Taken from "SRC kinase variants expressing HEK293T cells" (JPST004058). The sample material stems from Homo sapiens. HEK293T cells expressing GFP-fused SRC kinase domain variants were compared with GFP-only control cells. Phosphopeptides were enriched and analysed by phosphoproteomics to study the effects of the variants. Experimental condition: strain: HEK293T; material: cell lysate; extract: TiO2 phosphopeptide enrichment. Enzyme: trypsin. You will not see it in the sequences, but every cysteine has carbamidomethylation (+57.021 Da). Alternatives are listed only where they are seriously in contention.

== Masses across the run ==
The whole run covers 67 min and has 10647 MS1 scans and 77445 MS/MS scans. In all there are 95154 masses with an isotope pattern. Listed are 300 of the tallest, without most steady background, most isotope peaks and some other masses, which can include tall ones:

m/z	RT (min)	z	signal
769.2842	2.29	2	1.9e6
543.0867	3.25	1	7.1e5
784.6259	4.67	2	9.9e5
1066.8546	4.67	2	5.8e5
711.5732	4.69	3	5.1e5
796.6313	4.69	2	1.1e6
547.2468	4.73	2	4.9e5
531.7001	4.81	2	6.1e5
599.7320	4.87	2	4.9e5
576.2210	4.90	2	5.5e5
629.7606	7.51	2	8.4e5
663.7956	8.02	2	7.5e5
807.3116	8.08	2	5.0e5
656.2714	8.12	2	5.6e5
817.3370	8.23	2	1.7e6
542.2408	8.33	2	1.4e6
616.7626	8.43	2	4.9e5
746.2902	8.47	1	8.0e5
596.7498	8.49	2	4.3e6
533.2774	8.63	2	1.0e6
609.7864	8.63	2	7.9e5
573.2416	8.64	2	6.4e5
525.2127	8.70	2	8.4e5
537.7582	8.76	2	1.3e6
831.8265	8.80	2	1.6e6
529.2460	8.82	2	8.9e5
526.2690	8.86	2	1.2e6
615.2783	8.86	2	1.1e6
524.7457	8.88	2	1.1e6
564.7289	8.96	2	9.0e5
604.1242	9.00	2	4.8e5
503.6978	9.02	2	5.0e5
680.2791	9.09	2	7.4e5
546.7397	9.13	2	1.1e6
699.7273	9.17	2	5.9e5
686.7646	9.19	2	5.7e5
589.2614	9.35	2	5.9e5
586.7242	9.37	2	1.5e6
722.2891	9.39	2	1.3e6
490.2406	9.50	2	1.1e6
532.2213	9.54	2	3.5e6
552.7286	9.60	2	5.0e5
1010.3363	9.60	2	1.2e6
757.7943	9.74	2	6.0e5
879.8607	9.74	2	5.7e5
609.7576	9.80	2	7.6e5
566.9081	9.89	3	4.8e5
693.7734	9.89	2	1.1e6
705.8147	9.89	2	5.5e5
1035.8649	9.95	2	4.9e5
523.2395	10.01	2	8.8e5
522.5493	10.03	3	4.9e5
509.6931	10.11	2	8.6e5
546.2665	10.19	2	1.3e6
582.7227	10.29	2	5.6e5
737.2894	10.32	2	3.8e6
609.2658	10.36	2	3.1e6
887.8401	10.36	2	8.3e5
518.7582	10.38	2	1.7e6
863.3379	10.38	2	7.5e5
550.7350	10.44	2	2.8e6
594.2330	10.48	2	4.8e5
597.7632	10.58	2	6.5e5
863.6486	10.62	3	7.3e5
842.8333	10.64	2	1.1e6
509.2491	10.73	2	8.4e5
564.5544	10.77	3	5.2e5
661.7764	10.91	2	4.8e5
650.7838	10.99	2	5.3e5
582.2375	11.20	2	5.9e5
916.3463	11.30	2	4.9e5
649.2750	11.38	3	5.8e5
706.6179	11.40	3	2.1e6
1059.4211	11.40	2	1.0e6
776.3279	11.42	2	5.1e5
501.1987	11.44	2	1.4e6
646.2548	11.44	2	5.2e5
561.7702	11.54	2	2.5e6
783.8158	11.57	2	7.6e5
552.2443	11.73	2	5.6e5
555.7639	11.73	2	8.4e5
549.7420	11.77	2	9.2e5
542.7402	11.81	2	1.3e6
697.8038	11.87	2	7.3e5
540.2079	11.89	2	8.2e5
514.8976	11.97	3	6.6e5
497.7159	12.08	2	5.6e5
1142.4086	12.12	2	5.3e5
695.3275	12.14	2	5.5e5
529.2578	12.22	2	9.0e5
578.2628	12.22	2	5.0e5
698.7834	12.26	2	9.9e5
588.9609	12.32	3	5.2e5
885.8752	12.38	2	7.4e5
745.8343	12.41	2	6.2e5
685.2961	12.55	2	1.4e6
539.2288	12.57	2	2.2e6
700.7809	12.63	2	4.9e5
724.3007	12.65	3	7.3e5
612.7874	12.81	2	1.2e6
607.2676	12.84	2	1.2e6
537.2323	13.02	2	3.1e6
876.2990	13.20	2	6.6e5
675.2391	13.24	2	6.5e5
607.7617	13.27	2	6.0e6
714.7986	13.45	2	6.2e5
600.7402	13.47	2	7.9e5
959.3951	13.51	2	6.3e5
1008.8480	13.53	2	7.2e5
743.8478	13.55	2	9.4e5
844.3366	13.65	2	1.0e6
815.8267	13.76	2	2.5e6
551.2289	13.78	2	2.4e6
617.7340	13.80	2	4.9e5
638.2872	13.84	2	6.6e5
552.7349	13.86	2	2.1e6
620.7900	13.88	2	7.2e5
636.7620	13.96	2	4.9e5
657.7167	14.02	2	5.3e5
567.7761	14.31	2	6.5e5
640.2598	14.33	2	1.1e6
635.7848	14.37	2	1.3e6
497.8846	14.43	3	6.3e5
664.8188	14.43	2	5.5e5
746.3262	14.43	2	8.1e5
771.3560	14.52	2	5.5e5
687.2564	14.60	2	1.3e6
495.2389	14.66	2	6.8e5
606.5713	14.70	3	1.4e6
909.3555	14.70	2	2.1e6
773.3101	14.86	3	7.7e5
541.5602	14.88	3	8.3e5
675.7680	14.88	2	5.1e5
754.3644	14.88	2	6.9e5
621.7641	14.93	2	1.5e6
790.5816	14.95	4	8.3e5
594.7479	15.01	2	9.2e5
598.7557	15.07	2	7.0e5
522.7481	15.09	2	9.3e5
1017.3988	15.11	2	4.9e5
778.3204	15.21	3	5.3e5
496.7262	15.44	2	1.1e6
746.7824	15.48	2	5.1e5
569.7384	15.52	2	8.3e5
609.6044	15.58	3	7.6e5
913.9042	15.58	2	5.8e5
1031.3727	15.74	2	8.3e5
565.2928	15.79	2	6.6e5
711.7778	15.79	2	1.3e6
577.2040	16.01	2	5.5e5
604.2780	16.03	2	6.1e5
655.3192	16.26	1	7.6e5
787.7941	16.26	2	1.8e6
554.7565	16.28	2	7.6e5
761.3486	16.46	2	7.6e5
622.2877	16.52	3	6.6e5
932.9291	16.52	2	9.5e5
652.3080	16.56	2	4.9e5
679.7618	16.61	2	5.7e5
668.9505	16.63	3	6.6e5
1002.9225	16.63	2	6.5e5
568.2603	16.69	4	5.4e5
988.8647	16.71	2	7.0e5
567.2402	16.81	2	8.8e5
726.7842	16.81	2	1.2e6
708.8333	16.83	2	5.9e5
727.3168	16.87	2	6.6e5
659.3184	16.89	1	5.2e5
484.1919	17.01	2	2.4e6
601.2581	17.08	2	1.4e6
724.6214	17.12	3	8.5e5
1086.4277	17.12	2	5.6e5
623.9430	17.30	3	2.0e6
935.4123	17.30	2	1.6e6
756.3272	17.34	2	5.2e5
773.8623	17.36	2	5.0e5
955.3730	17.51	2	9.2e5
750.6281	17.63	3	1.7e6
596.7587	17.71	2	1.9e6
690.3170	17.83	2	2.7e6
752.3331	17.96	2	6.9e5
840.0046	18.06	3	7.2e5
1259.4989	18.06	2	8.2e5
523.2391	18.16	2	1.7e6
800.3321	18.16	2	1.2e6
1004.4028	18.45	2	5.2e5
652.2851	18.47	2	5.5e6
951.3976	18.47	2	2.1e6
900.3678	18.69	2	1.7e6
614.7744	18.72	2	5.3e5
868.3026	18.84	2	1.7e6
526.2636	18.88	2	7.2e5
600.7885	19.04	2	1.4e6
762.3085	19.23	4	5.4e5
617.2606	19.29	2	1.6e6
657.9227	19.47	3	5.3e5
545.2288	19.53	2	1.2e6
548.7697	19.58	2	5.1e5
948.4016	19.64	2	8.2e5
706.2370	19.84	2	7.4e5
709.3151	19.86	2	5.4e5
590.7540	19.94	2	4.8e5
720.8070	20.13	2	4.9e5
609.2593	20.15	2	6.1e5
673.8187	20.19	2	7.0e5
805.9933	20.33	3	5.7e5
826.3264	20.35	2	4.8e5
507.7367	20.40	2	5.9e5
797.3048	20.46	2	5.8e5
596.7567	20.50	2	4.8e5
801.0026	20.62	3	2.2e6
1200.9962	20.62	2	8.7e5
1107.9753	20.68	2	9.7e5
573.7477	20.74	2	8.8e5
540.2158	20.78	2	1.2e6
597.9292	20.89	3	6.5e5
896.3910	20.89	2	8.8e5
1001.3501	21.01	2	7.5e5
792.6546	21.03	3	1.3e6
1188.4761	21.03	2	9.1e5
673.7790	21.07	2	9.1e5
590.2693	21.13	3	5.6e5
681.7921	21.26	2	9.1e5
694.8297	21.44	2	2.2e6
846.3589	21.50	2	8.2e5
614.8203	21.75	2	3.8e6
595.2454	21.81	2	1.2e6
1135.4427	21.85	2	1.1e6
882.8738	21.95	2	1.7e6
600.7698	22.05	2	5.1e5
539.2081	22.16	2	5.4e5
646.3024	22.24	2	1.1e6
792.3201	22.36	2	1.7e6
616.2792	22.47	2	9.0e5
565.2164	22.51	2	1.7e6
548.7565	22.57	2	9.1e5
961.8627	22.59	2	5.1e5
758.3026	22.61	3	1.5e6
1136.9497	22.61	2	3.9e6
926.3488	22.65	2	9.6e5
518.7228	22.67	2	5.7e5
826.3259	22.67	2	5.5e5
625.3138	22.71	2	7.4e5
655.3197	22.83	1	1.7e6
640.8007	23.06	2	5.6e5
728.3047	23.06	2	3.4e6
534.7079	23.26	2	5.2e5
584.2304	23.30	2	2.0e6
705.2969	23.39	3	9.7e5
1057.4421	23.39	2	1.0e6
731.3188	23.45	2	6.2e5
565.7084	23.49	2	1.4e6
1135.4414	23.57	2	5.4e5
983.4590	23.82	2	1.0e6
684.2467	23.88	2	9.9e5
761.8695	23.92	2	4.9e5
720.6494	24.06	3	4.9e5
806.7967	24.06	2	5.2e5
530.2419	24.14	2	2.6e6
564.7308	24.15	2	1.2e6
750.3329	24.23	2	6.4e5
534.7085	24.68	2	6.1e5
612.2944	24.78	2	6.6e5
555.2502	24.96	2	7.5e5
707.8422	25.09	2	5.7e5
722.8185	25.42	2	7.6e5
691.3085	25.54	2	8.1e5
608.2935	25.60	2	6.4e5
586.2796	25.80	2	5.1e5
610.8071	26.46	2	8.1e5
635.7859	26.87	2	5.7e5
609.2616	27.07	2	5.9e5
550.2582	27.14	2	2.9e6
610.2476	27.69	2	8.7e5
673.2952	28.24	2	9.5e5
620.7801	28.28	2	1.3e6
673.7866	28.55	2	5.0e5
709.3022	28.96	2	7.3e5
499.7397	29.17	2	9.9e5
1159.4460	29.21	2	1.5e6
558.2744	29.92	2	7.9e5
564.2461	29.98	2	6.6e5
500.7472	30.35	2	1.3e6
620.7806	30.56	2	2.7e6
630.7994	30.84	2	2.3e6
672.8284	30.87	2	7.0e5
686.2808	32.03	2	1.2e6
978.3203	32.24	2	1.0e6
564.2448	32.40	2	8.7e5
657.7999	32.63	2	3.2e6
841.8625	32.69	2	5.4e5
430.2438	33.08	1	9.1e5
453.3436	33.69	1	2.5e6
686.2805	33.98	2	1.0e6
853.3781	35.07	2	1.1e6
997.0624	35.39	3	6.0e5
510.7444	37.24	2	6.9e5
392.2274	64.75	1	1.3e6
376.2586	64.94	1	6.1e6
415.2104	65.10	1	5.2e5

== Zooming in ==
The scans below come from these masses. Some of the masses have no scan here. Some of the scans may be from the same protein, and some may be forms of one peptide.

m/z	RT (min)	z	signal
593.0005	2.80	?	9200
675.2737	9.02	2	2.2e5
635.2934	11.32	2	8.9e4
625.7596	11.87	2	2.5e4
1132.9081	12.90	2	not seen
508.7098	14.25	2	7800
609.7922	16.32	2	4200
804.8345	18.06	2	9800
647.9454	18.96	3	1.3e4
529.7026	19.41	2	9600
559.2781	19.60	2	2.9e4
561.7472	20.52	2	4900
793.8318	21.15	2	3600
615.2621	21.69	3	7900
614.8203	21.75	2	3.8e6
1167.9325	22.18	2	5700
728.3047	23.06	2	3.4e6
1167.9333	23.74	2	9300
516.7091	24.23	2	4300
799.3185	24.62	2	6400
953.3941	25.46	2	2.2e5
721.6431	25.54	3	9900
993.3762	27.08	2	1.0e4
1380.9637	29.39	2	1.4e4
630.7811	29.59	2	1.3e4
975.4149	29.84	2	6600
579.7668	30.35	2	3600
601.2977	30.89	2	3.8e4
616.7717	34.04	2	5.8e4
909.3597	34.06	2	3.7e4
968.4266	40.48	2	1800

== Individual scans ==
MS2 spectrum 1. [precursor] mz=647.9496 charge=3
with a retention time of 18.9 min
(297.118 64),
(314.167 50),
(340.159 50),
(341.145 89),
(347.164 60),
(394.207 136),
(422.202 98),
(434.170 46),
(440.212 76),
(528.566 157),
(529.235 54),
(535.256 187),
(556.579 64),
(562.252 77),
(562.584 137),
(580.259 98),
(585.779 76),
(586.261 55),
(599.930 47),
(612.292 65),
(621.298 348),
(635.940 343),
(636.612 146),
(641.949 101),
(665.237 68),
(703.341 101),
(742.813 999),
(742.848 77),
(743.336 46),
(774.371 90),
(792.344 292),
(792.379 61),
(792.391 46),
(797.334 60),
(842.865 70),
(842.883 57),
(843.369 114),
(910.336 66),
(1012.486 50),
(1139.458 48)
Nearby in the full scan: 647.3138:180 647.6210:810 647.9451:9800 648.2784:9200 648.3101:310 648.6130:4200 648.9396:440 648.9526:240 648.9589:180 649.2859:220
Putative peptide: EGATVY(ph)ATGTHAQVEDGR
Confidence in the match: very strong, 99%
Could also be: n/a
Source protein: Pyrroline-5-carboxylate reductase 1, mitochondrial (PYCR1, P32322)
Interpreted peaks:
341.145  b4-H2O+
347.164  y3+
440.212  b5-H2O+
535.256  y10++
562.252  y15+++
562.584  y15+++ isotope
585.779  y11++
612.292  y12-H2O++
621.298  y12++
641.949  p-H2O+++
703.341  y6+
742.813  y13++
774.371  y7+
792.344  y14++
842.865  y15++
843.369  y15++ isotope
1012.486  y9+

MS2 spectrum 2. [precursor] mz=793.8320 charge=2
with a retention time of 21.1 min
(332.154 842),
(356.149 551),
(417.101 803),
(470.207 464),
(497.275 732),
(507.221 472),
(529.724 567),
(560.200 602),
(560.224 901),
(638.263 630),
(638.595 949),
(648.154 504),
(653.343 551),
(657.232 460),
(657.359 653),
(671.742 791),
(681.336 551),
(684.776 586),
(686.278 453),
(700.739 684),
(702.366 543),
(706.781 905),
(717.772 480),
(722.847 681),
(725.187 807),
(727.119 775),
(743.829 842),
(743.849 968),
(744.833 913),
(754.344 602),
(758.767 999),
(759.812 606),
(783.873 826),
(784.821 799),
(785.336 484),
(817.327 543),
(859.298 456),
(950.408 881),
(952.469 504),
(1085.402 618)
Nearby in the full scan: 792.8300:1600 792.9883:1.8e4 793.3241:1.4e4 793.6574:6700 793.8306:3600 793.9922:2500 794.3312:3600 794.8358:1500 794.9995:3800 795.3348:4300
Putative peptide: LLY(ph)TDRY(ph)PEEK
Confidence in the match: weak, 60%
Could also be: LLY(ph)T(ph)DRYPEEK, very weak, 20%; LLYT(ph)DRY(ph)PEEK, very weak, 10%
The peaks do not settle the modification site.
Source protein: Transcription termination factor 1 (TTF1, Q15361)
Interpreted peaks, taking the likeliest candidate:
470.207  b3+
671.742  y9-H2O++
686.278  b5+
744.833  p-H3PO4++
784.821  p-H2O++
1085.402  b7+

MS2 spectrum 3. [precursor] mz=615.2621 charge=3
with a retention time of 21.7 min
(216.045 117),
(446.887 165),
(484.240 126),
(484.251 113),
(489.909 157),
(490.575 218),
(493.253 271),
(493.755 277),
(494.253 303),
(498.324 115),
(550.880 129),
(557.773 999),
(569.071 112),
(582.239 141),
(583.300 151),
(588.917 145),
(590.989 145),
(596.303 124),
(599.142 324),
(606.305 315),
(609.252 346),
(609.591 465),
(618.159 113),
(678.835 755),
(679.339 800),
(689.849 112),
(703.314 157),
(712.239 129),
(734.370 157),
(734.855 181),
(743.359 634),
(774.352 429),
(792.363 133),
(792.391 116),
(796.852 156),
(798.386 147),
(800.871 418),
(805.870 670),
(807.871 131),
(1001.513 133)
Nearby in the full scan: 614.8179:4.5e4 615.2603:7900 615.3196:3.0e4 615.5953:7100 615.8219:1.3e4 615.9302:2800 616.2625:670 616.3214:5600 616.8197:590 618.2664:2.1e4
Putative peptide: Y(ph)DEELEGERPHSFR
Confidence in the match: strong, 90%
Could also be: n/a
Source protein: U4/U6.U5 tri-snRNP-associated protein 1 (SART1, O43290)
Interpreted peaks:
216.045  a1+
484.251  y8-H2O++
493.253  y8++
493.755  y8++ isotope
494.253  y8++ 2nd isotope
557.773  y9++
599.142  b4-H2O+
609.252  p-H2O+++
609.591  p-NH3+++
678.835  y11++
679.339  y11++ isotope
743.359  y12++
792.363  y13-NH3++
800.871  y13++

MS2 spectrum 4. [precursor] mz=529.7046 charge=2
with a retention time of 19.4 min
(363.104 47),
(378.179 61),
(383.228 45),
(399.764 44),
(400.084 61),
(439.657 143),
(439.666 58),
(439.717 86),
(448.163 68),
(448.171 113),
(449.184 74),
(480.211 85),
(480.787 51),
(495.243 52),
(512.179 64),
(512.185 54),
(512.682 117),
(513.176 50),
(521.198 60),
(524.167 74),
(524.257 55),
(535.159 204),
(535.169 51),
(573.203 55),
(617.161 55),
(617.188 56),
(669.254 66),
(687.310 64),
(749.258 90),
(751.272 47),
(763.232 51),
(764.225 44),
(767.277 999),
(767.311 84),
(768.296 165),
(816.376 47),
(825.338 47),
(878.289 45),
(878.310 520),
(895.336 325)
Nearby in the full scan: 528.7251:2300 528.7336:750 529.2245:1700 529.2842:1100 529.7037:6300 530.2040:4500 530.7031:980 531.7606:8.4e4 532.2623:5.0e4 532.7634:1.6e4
Putative peptide: YQY(ph)FDSR
Confidence in the match: strong, 95%
Could also be: n/a
Source protein: Transmembrane protein 18 (TMEM18, Q96B42)
Interpreted peaks:
439.657  y6-NH3++
448.171  y6++
521.198  p-NH3++
535.159  b3+
749.258  y5-H2O+
767.277  y5+
878.310  y6-NH3+
895.336  y6+

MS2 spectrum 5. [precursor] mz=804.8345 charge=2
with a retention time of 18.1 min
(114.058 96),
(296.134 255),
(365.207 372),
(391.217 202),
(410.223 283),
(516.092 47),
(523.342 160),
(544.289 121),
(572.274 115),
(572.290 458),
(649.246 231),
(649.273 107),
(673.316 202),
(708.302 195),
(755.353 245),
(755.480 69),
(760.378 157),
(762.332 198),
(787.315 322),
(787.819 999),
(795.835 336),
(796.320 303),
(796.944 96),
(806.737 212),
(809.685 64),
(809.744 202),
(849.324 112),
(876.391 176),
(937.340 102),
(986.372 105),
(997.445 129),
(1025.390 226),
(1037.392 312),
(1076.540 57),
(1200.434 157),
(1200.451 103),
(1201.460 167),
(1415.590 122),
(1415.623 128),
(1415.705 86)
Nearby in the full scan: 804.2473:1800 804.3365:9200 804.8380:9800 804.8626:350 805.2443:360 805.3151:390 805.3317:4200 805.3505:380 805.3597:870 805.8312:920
Putative peptide: GHTLYTSDY(ph)TNEK
Confidence in the match: moderate, 65%
Could also be: GHTLY(ph)TSDYTNEK, very weak, 25%; anything else, very weak, 10%
The peaks do not settle the modification site.
Source protein: Rho GTPase-activating protein 12 (ARHGAP12, Q8IWW6)
Interpreted peaks, taking the likeliest candidate:
296.134  b3+
544.289  a5+
572.290  b5+
795.835  p-H2O++
796.320  p-NH3++
1037.392  y8+
1200.451  y9+
1201.460  b10-H2O+

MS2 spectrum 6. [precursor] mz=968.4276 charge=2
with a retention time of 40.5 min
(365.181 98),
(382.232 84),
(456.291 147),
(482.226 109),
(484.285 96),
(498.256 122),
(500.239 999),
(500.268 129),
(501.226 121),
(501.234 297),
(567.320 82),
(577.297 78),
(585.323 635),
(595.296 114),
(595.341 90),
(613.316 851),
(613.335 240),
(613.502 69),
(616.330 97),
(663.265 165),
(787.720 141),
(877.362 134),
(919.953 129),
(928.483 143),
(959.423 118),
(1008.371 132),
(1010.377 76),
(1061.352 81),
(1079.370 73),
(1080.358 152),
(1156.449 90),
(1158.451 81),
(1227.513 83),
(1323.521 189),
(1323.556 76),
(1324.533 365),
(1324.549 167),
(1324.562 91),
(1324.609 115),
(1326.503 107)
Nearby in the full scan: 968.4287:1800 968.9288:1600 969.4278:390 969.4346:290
Putative peptide: AIEEGIPAFTCEEY(ph)VK
Confidence in the match: weak, 60%
Could also be: anything else, weak, 40%
Source protein: Exosome complex exonuclease RRP44 (DIS3, Q9Y2L1), if the peptide is right
Interpreted peaks:
482.226  b5-H2O+
500.239  b5+
585.323  a6+
613.316  b6+
928.483  b9+
959.423  p-H2O++
1008.371  y7+
1323.521  y10+

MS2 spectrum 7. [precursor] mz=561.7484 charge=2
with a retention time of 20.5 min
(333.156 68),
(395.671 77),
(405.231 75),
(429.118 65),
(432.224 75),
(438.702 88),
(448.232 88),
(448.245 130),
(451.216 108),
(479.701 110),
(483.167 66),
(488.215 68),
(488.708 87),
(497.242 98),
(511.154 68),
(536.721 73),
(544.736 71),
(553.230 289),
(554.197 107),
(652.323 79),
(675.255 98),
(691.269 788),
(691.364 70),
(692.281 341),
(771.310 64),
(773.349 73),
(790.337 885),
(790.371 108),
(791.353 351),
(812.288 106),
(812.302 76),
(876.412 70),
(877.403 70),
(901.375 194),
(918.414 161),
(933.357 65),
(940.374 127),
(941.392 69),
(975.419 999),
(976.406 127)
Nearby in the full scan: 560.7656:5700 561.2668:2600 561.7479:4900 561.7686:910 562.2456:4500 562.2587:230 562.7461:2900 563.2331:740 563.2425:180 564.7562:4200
Putative peptide: FGQVY(ph)TEAK
Confidence in the match: very strong, 99%
Could also be: n/a
Source protein: Dolichyl-diphosphooligosaccharide--protein glycosyltransferase subunit STT3A (STT3A, P46977)
Interpreted peaks:
333.156  b3+
395.671  y6++
432.224  b4+
448.245  y4+
479.701  y8-NH3++
488.215  y8++
553.230  p-NH3++
675.255  b5+
691.269  y5+
790.337  y6+
901.375  y7-NH3+
975.419  y8+

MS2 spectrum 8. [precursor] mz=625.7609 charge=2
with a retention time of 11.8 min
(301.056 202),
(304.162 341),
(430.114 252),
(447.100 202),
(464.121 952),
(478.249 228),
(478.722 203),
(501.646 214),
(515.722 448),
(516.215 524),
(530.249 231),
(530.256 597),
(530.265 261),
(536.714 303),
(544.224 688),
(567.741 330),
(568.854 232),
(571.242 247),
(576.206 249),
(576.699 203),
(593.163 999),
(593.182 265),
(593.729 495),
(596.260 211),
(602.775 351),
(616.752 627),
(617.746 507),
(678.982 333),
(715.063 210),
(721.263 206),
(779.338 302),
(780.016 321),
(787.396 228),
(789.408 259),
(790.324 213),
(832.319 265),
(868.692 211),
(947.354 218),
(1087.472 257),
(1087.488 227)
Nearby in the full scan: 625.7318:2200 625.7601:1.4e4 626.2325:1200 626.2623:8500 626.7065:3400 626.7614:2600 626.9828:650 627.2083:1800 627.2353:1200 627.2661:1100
Putative peptide: YGY(ph)EKPEER
Confidence in the match: strong, 95%
Could also be: n/a
Source protein: Ubiquitin-conjugating enzyme E2 G1 (UBE2G1, P62253)
Interpreted peaks:
304.162  y2+
464.121  b3+
515.722  y7++
530.256  y4+
544.224  y8++
593.163  b4+
616.752  p-H2O++
721.263  b5+
787.396  y6+
947.354  b7+

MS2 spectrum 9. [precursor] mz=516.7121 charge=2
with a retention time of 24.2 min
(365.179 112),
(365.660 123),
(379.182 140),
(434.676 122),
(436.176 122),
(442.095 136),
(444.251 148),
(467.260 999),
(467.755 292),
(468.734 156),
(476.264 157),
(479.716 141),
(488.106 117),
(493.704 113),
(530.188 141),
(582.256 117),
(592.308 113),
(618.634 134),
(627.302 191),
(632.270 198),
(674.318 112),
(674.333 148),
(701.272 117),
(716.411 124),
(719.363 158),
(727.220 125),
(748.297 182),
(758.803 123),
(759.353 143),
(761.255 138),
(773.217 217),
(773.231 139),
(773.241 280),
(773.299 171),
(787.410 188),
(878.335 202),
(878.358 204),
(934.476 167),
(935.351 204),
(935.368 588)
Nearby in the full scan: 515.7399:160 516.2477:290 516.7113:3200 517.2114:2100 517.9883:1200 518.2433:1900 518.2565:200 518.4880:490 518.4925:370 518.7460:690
Putative peptide: PGMDY(ph)ELK
Confidence in the match: moderate, 75%
Could also be: anything else, very weak, 25%
Source protein: Probable E3 ubiquitin-protein ligase IRF2BPL (IRF2BPL, Q9H1B7), if the peptide is right
Interpreted peaks:
632.270  y4+
773.217  b6+
878.335  y6+
935.351  y7+

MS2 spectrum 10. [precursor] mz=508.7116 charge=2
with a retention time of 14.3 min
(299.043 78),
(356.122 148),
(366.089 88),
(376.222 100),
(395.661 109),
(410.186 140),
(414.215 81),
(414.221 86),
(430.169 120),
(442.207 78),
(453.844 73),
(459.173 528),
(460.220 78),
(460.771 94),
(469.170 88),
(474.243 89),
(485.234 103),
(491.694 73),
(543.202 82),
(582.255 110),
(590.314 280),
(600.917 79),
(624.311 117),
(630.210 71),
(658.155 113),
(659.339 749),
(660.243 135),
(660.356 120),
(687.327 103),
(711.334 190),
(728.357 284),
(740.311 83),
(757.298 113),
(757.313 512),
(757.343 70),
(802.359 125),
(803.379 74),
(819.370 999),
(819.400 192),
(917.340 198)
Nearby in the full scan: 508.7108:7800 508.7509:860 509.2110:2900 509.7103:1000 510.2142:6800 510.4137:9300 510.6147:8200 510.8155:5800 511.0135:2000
Putative peptide: VCS(ph)TNDLK
Confidence in the match: very strong, 98%
Could also be: n/a
Source protein: Poly [ADP-ribose] polymerase 1 (PARP1, P09874)
Interpreted peaks:
410.186  y7-H3PO4++
430.169  b4-H3PO4+
459.173  y7++
590.314  y5+
659.339  y6-H3PO4+
757.313  y6+
819.370  y7-H3PO4+
917.340  y7+

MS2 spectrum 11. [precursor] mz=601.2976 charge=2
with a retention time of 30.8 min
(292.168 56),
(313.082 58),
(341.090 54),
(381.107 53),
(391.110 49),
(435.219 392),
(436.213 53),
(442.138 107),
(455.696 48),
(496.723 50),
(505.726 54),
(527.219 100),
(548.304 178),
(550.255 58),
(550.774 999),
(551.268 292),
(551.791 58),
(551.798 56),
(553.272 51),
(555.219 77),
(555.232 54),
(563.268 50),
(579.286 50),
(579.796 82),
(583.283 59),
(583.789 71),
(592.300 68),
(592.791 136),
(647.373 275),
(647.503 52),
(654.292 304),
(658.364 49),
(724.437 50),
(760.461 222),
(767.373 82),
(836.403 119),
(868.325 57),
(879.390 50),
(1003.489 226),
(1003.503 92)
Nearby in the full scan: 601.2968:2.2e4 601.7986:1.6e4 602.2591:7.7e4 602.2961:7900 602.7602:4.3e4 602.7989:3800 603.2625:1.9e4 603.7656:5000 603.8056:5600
Putative peptide: TPY(ph)IVLSGSGK
Confidence in the match: very strong, 99%
Could also be: n/a
Source protein: U4/U6.U5 tri-snRNP-associated protein 1 (SART1, O43290)
Interpreted peaks:
341.090  int PY(ph)
435.219  y5+
442.138  b3+
548.304  y6+
550.774  y10++
555.219  b4+
592.791  p-NH3++
647.373  y7+
654.292  b5+
760.461  y8+
767.373  b6+
836.403  b7-H2O+
1003.489  y9+

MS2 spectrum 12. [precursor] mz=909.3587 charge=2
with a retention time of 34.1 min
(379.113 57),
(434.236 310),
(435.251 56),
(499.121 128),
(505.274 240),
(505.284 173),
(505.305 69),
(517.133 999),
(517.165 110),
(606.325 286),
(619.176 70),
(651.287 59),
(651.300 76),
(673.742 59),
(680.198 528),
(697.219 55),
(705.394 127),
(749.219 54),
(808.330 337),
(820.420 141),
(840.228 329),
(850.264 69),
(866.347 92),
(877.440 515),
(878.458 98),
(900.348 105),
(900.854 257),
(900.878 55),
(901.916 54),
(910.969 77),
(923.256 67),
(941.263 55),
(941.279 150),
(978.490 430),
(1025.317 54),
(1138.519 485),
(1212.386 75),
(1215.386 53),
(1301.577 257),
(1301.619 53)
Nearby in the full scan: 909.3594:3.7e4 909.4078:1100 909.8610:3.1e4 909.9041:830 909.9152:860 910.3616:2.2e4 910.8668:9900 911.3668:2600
Putative peptide: SDAY(ph)YCTGDVTAWTK
Confidence in the match: very strong, 99%
Could also be: n/a
Source protein: Poly [ADP-ribose] polymerase 1 (PARP1, P09874)
Interpreted peaks:
434.236  y3+
499.121  b4-H2O+
505.274  y4+
517.133  b4+
606.325  y5+
651.300  y11++
680.198  b5+
705.394  y6+
808.330  y13++
820.420  y7+
840.228  b6+
877.440  y8+
900.348  p-H2O++
900.854  p-NH3++
923.256  b7-H2O+
941.279  b7+
978.490  y9+
1138.519  y10+
1212.386  b10+
1301.577  y11+

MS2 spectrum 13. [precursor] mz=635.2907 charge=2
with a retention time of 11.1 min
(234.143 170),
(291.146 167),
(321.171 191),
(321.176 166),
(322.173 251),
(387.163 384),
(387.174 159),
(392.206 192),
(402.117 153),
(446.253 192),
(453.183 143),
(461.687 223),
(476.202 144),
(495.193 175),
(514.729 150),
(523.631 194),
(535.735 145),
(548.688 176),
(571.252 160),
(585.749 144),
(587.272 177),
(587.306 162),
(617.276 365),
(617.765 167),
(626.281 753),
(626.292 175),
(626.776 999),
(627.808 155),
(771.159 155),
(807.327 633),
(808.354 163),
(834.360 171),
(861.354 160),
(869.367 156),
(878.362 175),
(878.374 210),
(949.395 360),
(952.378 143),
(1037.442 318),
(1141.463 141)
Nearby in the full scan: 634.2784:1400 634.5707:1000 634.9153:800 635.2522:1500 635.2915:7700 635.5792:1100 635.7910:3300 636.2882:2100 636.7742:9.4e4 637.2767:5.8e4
Putative peptide: RDDGYEAAASSK
Confidence in the match: strong, 90%
Could also be: n/a
Source protein: U4/U6.U5 tri-snRNP-associated protein 1 (SART1, O43290)
Interpreted peaks:
234.143  y2+
321.176  y3+
387.163  b3+
626.281  p-H2O++
626.776  p-NH3++
807.327  b7+
878.362  b8+
949.395  b9+

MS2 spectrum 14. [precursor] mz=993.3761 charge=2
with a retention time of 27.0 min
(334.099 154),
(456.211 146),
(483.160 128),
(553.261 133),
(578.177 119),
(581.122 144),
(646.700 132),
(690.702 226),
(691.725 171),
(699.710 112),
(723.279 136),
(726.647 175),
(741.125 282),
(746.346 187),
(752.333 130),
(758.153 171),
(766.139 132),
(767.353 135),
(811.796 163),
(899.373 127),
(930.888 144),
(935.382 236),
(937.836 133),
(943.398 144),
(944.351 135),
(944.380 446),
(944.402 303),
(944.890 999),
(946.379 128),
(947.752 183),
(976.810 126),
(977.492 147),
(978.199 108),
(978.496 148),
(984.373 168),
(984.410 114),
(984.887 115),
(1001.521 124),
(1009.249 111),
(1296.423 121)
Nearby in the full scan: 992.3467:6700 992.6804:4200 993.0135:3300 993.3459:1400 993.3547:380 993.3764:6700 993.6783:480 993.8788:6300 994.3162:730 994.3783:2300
Putative peptide: GGS(ph)DDS(ph)SKDPIDVNYEK
Confidence in the match: moderate, 70%
Could also be: GGS(ph)DDSS(ph)KDPIDVNYEK, very weak, 15%; anything else, very weak, 15%
The peaks do not settle the modification site.
Source protein: Poly [ADP-ribose] polymerase 1 (PARP1, P09874)
Interpreted peaks, taking the likeliest candidate:
553.261  y4+
581.122  b6-H3PO4+
746.346  y13-H3PO4++
766.139  b7+
767.353  y6+
944.380  p-H3PO4++
977.492  y8+
978.496  y8+ isotope
984.373  p-H2O++
1009.249  b9+

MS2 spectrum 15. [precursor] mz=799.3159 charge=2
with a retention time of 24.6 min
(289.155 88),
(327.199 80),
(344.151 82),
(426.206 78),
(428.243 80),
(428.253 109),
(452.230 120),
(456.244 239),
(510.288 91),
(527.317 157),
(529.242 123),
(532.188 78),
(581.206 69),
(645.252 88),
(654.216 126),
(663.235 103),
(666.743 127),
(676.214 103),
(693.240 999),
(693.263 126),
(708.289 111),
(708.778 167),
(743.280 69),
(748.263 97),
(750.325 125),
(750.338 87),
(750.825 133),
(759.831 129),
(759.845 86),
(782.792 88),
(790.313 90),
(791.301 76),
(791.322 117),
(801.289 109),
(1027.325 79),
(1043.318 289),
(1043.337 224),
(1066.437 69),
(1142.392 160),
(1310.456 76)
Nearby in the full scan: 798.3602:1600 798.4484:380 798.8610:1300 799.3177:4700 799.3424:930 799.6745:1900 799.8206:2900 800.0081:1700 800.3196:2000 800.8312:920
Putative peptide: LVNEVY(ph)HMY(ph)NR
Confidence in the match: very strong, 99%
Could also be: n/a
Source protein: Mismatch repair endonuclease PMS2 (PMS2, P54278)
Interpreted peaks:
327.199  b3+
456.244  b4+
532.188  y3+
663.235  y4+
693.240  y9++
750.325  p-H3PO4++
750.825  p-H3PO4++ isotope
790.313  p-H2O++
1043.318  y6+
1066.437  b8+
1142.392  y7+

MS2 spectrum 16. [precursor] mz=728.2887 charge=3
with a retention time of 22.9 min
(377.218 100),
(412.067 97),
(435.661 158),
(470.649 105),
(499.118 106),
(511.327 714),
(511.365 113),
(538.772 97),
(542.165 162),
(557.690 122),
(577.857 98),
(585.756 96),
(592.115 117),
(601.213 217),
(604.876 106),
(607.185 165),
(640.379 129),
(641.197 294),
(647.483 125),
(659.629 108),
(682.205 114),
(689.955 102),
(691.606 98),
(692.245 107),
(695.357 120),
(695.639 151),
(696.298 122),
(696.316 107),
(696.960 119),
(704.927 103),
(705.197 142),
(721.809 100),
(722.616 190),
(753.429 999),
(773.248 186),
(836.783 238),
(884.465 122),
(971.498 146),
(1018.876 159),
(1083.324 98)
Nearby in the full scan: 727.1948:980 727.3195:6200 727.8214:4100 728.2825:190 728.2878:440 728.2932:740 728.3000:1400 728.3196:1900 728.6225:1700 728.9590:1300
Putative peptide: Y(ph)RSQS(ph)GEDESMNQPGPIK
Confidence in the match: very weak, 35%
Could also be: Y(ph)RS(ph)QSGEDESMNQPGPIK, very weak, 30%; YRS(ph)QS(ph)GEDESMNQPGPIK, very weak, 25%
The peaks do not settle the modification site.
Source protein: Peroxisomal ATPase PEX1 (PEX1, O43933)
Interpreted peaks, taking the likeliest candidate:
377.218  y7++
435.661  b7-H3PO4++
511.327  y5+
542.165  b8++
557.690  b9-H3PO4++
601.213  b10-H3PO4++
641.197  b10-H2O++
695.639  p-H3PO4+++
722.616  p-NH3+++
753.429  y7+
836.783  b13++
884.465  y8+
971.498  y9+
1018.876  b17++
1083.324  b8+

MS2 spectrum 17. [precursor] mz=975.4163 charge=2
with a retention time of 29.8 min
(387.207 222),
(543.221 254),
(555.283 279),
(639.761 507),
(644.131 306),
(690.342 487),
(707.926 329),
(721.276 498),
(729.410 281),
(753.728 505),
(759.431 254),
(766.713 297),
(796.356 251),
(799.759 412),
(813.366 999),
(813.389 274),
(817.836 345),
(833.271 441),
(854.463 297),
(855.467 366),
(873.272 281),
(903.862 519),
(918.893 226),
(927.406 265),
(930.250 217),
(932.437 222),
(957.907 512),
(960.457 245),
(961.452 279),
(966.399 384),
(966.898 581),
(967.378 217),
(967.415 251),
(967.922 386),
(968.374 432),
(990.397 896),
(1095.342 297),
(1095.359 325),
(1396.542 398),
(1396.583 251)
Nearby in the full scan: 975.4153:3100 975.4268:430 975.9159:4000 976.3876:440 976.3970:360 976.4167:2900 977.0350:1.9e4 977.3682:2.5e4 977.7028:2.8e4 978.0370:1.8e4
Putative peptide: SPELQEEFGY(ph)NAETQK
Confidence in the match: strong, 90%
Could also be: n/a
Source protein: Arfaptin-2 (ARFIP2, P53365)
Interpreted peaks:
555.283  b5+
690.342  y6+
813.366  b7+
966.399  p-H2O++
966.898  p-NH3++
990.397  y8+

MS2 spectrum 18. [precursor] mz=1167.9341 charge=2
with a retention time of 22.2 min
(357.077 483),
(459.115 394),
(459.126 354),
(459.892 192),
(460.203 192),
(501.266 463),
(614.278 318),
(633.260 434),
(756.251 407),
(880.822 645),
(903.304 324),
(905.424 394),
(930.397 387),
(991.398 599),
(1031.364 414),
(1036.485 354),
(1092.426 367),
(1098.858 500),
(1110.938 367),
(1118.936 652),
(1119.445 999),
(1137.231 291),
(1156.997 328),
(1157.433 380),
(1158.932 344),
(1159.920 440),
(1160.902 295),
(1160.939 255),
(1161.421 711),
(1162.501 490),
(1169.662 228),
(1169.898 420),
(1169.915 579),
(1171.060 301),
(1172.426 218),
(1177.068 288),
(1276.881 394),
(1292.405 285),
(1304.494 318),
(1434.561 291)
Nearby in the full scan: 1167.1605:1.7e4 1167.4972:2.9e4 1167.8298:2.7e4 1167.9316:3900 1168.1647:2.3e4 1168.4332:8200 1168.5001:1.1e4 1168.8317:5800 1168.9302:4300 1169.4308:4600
Putative peptide: RS(ph)GPTDDGEEEMEEDTVTNGS
Confidence in the match: very weak, 20%
Could also be: RSGPTDDGEEEMEEDT(ph)VTNGS, very weak, 20%; RSGPT(ph)DDGEEEMEEDTVTNGS, very weak, 10%; anything else, weak, 50%
The peaks do not settle the modification site.
Source protein: U2 small nuclear ribonucleoprotein A' (SNRPA1, P09661), if the peptide is right
Interpreted peaks, taking the likeliest candidate:
460.203  y5-NH3+
880.822  b16-H3PO4++
1118.936  p-H3PO4++
1119.445  p-H3PO4++ isotope
1158.932  p-H2O++

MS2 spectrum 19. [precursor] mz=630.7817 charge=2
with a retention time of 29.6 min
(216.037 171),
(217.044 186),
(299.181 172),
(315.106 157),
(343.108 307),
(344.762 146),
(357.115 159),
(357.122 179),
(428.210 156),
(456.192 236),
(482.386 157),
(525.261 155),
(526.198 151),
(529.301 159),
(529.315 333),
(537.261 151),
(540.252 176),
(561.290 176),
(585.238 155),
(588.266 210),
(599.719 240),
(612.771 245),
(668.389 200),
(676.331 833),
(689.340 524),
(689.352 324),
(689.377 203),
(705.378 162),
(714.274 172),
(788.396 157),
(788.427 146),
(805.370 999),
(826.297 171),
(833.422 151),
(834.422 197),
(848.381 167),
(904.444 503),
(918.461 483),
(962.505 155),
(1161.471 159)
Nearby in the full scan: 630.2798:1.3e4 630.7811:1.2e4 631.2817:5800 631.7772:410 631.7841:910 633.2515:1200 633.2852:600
Putative peptide: VY(ph)IEDSLGER
Confidence in the match: very strong, 99%
Could also be: n/a
Source protein: Integrator complex subunit 1 (INTS1, Q8N201)
Interpreted peaks:
343.108  b2+
456.192  b3+
585.238  b4+
676.331  y6+
805.370  y7+
918.461  y8+

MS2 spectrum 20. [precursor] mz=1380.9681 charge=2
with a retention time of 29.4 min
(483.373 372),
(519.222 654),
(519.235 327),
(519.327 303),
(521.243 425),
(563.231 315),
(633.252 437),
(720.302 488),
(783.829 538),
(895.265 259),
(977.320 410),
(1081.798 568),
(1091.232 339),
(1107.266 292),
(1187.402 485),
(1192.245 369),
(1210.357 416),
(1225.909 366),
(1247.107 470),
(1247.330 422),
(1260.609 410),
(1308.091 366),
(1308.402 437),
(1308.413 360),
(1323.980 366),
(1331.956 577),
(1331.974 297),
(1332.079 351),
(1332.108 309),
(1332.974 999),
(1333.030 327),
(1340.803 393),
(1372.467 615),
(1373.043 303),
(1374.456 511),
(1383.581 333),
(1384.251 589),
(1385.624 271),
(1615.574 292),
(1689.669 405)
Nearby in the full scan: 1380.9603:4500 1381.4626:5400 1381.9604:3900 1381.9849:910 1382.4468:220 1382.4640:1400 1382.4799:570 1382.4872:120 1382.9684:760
Putative peptide: DHFYS(ph)DDDAIEADS(ph)EGDAEPCDK
Confidence in the match: weak, 50%
Could also be: DHFY(ph)SDDDAIEADS(ph)EGDAEPCDK, very weak, 5%; anything else, weak, 45%
The peaks do not settle the modification site.
Source protein: RRP15-like protein (RRP15, Q9Y3B9), if the peptide is right
Interpreted peaks, taking the likeliest candidate:
519.222  y4+
563.231  b4+
977.320  b8-H3PO4+
1187.402  y10+
1331.974  p-H3PO4++
1372.467  p-NH3++
1615.574  y14+

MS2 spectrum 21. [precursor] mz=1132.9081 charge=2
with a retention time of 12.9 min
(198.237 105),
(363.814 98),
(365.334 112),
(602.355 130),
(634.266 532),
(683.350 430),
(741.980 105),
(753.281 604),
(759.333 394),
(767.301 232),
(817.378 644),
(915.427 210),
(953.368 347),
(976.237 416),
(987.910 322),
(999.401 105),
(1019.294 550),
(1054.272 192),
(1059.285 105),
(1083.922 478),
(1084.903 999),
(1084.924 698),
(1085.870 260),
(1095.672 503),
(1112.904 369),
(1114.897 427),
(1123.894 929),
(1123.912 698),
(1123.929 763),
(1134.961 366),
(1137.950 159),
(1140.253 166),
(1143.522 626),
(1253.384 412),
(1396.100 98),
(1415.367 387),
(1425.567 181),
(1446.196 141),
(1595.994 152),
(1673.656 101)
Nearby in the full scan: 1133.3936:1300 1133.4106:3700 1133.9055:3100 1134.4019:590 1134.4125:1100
Putative peptide: no confident match

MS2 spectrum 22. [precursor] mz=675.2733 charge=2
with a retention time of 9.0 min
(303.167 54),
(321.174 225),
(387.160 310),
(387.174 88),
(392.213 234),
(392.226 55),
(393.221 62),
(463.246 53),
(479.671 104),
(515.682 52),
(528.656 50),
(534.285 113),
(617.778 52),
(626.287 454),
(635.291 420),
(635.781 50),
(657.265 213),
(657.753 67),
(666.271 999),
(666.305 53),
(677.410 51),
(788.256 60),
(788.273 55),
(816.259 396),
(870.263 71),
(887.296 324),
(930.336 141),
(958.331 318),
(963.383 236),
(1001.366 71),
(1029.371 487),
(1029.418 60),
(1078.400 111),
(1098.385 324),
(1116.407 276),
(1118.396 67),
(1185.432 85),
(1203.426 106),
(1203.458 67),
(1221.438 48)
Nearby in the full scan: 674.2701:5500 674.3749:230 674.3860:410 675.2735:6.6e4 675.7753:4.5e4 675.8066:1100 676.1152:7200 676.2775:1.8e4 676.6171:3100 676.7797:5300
Relative to scan 13, the neutral mass is about 79.97 Da heavier. Recurring here: that scan's b3+ and y3+. Shifted by that mass: scan 13's b7+ to 887.296, b8+ to 958.331, b9+ to 1029.371.
Putative peptide: RDDGY(ph)EAAASSK
Confidence in the match: very strong, 99%
Could also be: n/a
Source protein: U4/U6.U5 tri-snRNP-associated protein 1 (SART1, O43290)
Interpreted peaks:
303.167  y3-H2O+
321.174  y3+
387.160  b3+
392.213  y4+
463.246  y5+
479.671  b8++
534.285  y6+
626.287  p-H3PO4++
666.271  p-H2O++
788.256  a6+
816.259  b6+
870.263  b7-NH3+
887.296  b7+
930.336  a8+
958.331  b8+
963.383  y9+
1001.366  a9+
1029.371  b9+
1078.400  y10+
1098.385  b10-H2O+
1116.407  b10+
1185.432  b11-H2O+
1203.426  b11+

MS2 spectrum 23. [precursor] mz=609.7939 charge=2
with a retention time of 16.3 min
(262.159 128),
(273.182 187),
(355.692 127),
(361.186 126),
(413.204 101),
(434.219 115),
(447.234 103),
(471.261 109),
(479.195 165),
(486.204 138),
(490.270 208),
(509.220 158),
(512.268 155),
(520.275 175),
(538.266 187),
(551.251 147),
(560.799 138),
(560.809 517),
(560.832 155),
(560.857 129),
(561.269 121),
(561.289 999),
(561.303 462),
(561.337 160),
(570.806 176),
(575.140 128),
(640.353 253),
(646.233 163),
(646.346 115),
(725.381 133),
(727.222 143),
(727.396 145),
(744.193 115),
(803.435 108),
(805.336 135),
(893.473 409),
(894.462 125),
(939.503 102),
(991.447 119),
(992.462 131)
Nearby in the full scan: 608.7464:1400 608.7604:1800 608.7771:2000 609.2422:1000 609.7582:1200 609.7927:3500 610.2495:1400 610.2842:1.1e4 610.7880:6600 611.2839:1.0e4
Putative peptide: VQVS(ph)YKGETK
Confidence in the match: strong, 90%
Could also be: n/a
Source protein: Heat shock 70 kDa protein 1A (HSPA1A, P0DMV8)
Interpreted peaks:
434.219  y4+
447.234  y8-H3PO4++
551.251  y9-H2O++
560.799  p-H3PO4++
725.381  y6+
893.473  y8-H3PO4+
991.447  y8+

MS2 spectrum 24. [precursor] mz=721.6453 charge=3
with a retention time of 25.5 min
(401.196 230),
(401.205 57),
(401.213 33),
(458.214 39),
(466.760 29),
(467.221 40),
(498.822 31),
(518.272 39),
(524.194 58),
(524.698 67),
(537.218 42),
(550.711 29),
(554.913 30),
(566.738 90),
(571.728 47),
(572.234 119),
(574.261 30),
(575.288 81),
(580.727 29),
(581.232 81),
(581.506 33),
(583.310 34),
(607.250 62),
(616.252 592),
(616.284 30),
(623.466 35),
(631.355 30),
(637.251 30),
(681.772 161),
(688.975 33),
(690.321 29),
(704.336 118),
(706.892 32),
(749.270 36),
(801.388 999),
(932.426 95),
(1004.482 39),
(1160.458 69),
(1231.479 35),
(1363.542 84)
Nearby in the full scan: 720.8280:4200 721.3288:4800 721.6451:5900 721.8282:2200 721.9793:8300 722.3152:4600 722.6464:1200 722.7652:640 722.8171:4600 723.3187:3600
Putative peptide: SSNREY(ph)ETLAMPEGSQAGR
Confidence in the match: strong, 90%
Could also be: n/a
Source protein: Transcription termination factor 1 (TTF1, Q15361)
Interpreted peaks:
401.196  y8++
518.272  y5+
524.194  b8++
524.698  b8++ isotope
571.728  b9-H2O++
574.261  b5+
575.288  y6+
580.727  b9++
607.250  b10-H2O++
616.252  b10++
681.772  b11++
688.975  p-H3PO4+++
704.336  y7+
801.388  y8+
932.426  y9+
1160.458  b9+
1231.479  b10+

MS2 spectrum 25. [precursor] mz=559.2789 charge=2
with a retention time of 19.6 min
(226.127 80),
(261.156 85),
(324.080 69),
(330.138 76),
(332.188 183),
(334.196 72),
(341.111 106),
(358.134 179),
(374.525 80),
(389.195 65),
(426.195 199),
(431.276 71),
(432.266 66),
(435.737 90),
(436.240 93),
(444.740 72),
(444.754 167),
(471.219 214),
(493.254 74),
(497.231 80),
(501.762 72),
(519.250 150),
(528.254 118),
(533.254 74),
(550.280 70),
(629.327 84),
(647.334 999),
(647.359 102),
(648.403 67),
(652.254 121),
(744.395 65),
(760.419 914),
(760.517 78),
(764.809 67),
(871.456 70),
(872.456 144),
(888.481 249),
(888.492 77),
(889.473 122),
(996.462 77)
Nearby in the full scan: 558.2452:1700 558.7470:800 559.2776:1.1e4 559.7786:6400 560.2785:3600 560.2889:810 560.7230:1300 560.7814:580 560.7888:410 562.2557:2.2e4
Putative peptide: DNQLSEVANK
Confidence in the match: very strong, 99%
Could also be: n/a
Source protein: Nucleolar and coiled-body phosphoprotein 1 (NOLC1, Q14978)
Interpreted peaks:
261.156  y2+
330.138  a3+
332.188  y3+
341.111  b3-NH3+
358.134  b3+
435.737  y8-H2O++
436.240  y8-H2O++ isotope
444.740  y8++
471.219  b4+
493.254  y9-NH3++
501.762  y9++
550.280  p-H2O++
629.327  y6-H2O+
647.334  y6+
760.419  y7+
871.456  y8-NH3+
888.481  y8+

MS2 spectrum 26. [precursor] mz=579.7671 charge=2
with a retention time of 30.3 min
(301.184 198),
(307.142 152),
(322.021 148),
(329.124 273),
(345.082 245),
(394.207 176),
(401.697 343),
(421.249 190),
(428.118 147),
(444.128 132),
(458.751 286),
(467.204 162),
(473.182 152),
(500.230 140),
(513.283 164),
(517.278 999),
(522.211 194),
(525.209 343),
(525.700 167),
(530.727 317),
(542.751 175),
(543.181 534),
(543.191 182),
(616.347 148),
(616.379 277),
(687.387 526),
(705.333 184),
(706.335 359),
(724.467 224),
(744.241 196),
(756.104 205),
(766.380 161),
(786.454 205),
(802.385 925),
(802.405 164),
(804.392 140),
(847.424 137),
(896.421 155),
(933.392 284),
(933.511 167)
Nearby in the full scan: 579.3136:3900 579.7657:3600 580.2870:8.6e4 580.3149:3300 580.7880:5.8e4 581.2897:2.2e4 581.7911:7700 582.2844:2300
Putative peptide: Y(ph)EVAVPLCK
Confidence in the match: very strong, 99%
Could also be: n/a
Source protein: Kinesin light chain 2 (KLC2, Q9H0B6) (or a close relative)
Interpreted peaks:
307.142  y2+
345.082  a2+
517.278  y4+
543.181  b4+
616.347  y5+
687.387  y6+
786.454  y7+

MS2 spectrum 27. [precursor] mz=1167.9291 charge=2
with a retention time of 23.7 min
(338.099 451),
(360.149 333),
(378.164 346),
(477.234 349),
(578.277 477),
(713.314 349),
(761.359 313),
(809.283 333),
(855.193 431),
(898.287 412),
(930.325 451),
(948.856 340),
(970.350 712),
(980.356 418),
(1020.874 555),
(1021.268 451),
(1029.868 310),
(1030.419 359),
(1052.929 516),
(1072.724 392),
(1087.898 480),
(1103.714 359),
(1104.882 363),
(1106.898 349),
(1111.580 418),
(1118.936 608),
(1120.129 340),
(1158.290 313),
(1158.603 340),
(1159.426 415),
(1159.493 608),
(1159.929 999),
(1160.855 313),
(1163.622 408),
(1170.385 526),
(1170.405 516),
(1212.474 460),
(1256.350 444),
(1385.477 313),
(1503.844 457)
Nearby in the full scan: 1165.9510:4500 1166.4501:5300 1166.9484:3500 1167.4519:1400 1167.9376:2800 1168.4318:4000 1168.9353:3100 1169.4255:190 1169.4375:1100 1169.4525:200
Putative peptide: RS(ph)GPTDDGEEEMEEDTVTNGS
Confidence in the match: weak, 55%
Could also be: RSGPT(ph)DDGEEEMEEDTVTNGS, very weak, 30%
The peaks do not settle the modification site.
Source protein: U2 small nuclear ribonucleoprotein A' (SNRPA1, P09661)
Interpreted peaks, taking the likeliest candidate:
360.149  y4-H2O+
378.164  y4+
477.234  y5+
578.277  y6+
809.283  b7+
970.350  b17-H2O++
1020.874  b18-H2O++
1029.868  b18++
1106.898  b20-NH3++
1118.936  p-H3PO4++
1159.426  p-NH3++
1159.929  p-NH3++ isotope

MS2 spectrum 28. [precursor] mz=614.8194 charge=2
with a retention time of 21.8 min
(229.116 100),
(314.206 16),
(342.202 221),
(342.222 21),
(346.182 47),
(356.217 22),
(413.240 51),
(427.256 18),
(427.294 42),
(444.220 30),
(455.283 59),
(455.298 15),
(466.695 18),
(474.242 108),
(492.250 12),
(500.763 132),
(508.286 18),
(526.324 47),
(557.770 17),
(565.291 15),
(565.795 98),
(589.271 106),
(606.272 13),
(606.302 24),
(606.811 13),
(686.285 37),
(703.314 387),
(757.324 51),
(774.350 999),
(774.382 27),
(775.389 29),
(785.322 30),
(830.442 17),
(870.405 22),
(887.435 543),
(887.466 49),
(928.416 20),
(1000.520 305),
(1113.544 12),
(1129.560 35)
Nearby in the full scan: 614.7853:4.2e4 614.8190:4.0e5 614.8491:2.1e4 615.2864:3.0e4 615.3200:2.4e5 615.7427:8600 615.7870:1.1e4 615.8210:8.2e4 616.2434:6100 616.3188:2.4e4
Putative peptide: VEIIANDQGNR
Confidence in the match: moderate, 70%
Could also be: VEILANDQGNR, very weak, 25%
The sequence fits with Ile and with Leu.
Source protein: Heat shock 70 kDa protein 1A (HSPA1A, P0DMV8) (or a close relative)
Interpreted peaks, taking the likeliest candidate:
229.116  b2+
314.206  a3+
342.202  b3+
346.182  y3+
356.217  int EII
427.256  int EIIA
427.294  a4+
444.220  y8++
455.283  b4+
474.242  y4+
492.250  y9-NH3++
500.763  y9++
526.324  b5+
589.271  y5+
606.302  p-NH3++
686.285  y6-NH3+
703.314  y6+
757.324  y7-NH3+
774.350  y7+
870.405  y8-NH3+
887.435  y8+
1000.520  y9+
1129.560  y10+

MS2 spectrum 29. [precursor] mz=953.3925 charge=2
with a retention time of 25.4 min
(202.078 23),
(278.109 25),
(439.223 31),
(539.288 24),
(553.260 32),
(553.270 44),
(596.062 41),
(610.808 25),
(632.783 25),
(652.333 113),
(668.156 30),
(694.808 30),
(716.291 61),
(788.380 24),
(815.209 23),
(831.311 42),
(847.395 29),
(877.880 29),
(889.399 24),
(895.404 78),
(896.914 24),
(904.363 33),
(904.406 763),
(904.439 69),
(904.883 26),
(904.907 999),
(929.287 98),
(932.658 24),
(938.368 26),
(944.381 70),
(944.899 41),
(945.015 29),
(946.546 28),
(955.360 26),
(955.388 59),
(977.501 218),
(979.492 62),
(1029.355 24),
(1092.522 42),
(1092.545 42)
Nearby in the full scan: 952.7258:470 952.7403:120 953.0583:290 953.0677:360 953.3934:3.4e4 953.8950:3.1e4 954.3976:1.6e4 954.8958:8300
Putative peptide: GGSDDSS(ph)KDPIDVNYEK
Confidence in the match: weak, 50%
Could also be: GGSDDS(ph)SKDPIDVNYEK, very weak, 35%; GGS(ph)DDSSKDPIDVNYEK, very weak, 10%
The peaks do not settle the modification site.
Source protein: Poly [ADP-ribose] polymerase 1 (PARP1, P09874)
Interpreted peaks, taking the likeliest candidate:
202.078  b3+
439.223  y3+
553.260  y4+
610.808  y10++
652.333  y5+
668.156  b7-H2O+
716.291  b8-H3PO4+
831.311  b9-H3PO4+
847.395  y15-H3PO4++
904.406  p-H3PO4++
904.907  p-H3PO4++ isotope
929.287  b9+
944.381  p-H2O++
977.501  y8+
1092.522  y9+

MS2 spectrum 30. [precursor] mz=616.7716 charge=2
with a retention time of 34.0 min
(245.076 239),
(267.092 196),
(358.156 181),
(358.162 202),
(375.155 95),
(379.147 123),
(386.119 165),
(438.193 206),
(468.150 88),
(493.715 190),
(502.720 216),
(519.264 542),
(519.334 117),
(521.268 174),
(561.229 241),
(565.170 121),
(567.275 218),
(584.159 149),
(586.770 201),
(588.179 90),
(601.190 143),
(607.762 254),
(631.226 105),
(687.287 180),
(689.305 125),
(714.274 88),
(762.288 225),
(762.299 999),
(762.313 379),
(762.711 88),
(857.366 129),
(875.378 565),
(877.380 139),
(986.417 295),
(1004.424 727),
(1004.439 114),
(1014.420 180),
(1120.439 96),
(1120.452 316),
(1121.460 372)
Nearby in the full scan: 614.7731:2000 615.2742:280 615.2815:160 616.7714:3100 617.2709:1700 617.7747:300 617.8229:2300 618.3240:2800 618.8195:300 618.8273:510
Putative peptide: LDELY(ph)GTWR
Confidence in the match: very strong, 99%
Could also be: n/a
Source protein: Large ribosomal subunit protein uL4 (RPL4, P36578)
Interpreted peaks:
245.076  int DE
358.162  b3+
438.193  y6++
493.715  y7-H2O++
502.720  y7++
519.264  y4+
601.190  int DELY(ph)
607.762  p-H2O++
714.274  b5+
762.299  y5+
857.366  y6-H2O+
875.378  y6+
986.417  y7-H2O+
1004.424  y7+

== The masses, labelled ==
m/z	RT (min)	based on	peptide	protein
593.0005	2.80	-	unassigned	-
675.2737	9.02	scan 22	RDDGY(ph)EAAASSK	SART1
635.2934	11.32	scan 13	RDDGYEAAASSK	SART1
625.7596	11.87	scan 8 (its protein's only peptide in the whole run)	YGY(ph)EKPEER	UBE2G1 (rests on one peptide)
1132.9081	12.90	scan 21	unassigned	-
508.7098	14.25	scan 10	VCS(ph)TNDLK	PARP1
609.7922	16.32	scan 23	VQVS(ph)YKGETK	HSPA1A
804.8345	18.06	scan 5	GHTLYTSDY(ph)TNEK (site uncertain)	ARHGAP12
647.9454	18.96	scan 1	EGATVY(ph)ATGTHAQVEDGR	PYCR1
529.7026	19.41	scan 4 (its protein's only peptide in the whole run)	YQY(ph)FDSR	TMEM18 (rests on one peptide)
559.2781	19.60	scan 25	DNQLSEVANK	NOLC1
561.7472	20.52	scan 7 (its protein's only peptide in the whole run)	FGQVY(ph)TEAK	STT3A (rests on one peptide)
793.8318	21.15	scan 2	LLY(ph)TDRY(ph)PEEK (site uncertain)	TTF1
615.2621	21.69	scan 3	Y(ph)DEELEGERPHSFR	SART1
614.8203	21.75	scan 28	VEIIANDQGNR (I or L uncertain)	HSPA1A (or a close relative)
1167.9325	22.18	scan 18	RS(ph)GPTDDGEEEMEEDTVTNGS (only a guess)	SNRPA1, if the peptide is right
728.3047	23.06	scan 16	Y(ph)RSQS(ph)GEDESMNQPGPIK (site uncertain)	PEX1
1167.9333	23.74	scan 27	RS(ph)GPTDDGEEEMEEDTVTNGS (site uncertain)	SNRPA1
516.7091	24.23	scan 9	PGMDY(ph)ELK (uncertain)	IRF2BPL, if the peptide is right
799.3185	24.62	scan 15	LVNEVY(ph)HMY(ph)NR	PMS2
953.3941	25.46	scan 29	GGSDDSS(ph)KDPIDVNYEK (site uncertain)	PARP1
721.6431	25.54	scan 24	SSNREY(ph)ETLAMPEGSQAGR	TTF1
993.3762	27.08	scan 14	GGS(ph)DDS(ph)SKDPIDVNYEK (site uncertain)	PARP1
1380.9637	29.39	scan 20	DHFYS(ph)DDDAIEADS(ph)EGDAEPCDK (uncertain)	RRP15, if the peptide is right
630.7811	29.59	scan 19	VY(ph)IEDSLGER	INTS1
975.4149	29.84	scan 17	SPELQEEFGY(ph)NAETQK	ARFIP2
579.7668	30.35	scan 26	Y(ph)EVAVPLCK	KLC2 (or a close relative)
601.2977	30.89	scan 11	TPY(ph)IVLSGSGK	SART1
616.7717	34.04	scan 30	LDELY(ph)GTWR	RPL4
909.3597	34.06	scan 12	SDAY(ph)YCTGDVTAWTK	PARP1
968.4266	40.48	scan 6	AIEEGIPAFTCEEY(ph)VK (uncertain)	DIS3, if the peptide is right

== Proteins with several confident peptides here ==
- Scans 2 and 24: 2 peptides of Transcription termination factor 1 (TTF1, Q15361). These scans cover residues 226-244 and 566-576 of its 905 residues.
- Scans 3, 11, 13 and 22: 3 peptides of U4/U6.U5 tri-snRNP-associated protein 1 (SART1, O43290). These scans cover residues 98-109, 337-350 and 781-791 of its 800 residues.
- Scans 10, 12, 14 and 29: 3 peptides of Poly [ADP-ribose] polymerase 1 (PARP1, P09874). These scans cover residues 255-262, 306-320 and 780-796 of its 1014 residues.
- Scans 23 and 28: 2 peptides of Heat shock 70 kDa protein 1A (HSPA1A, P0DMV8). These scans cover residues 26-36 and 103-112 of its 641 residues. 1 of the peptides could also come from a close relative.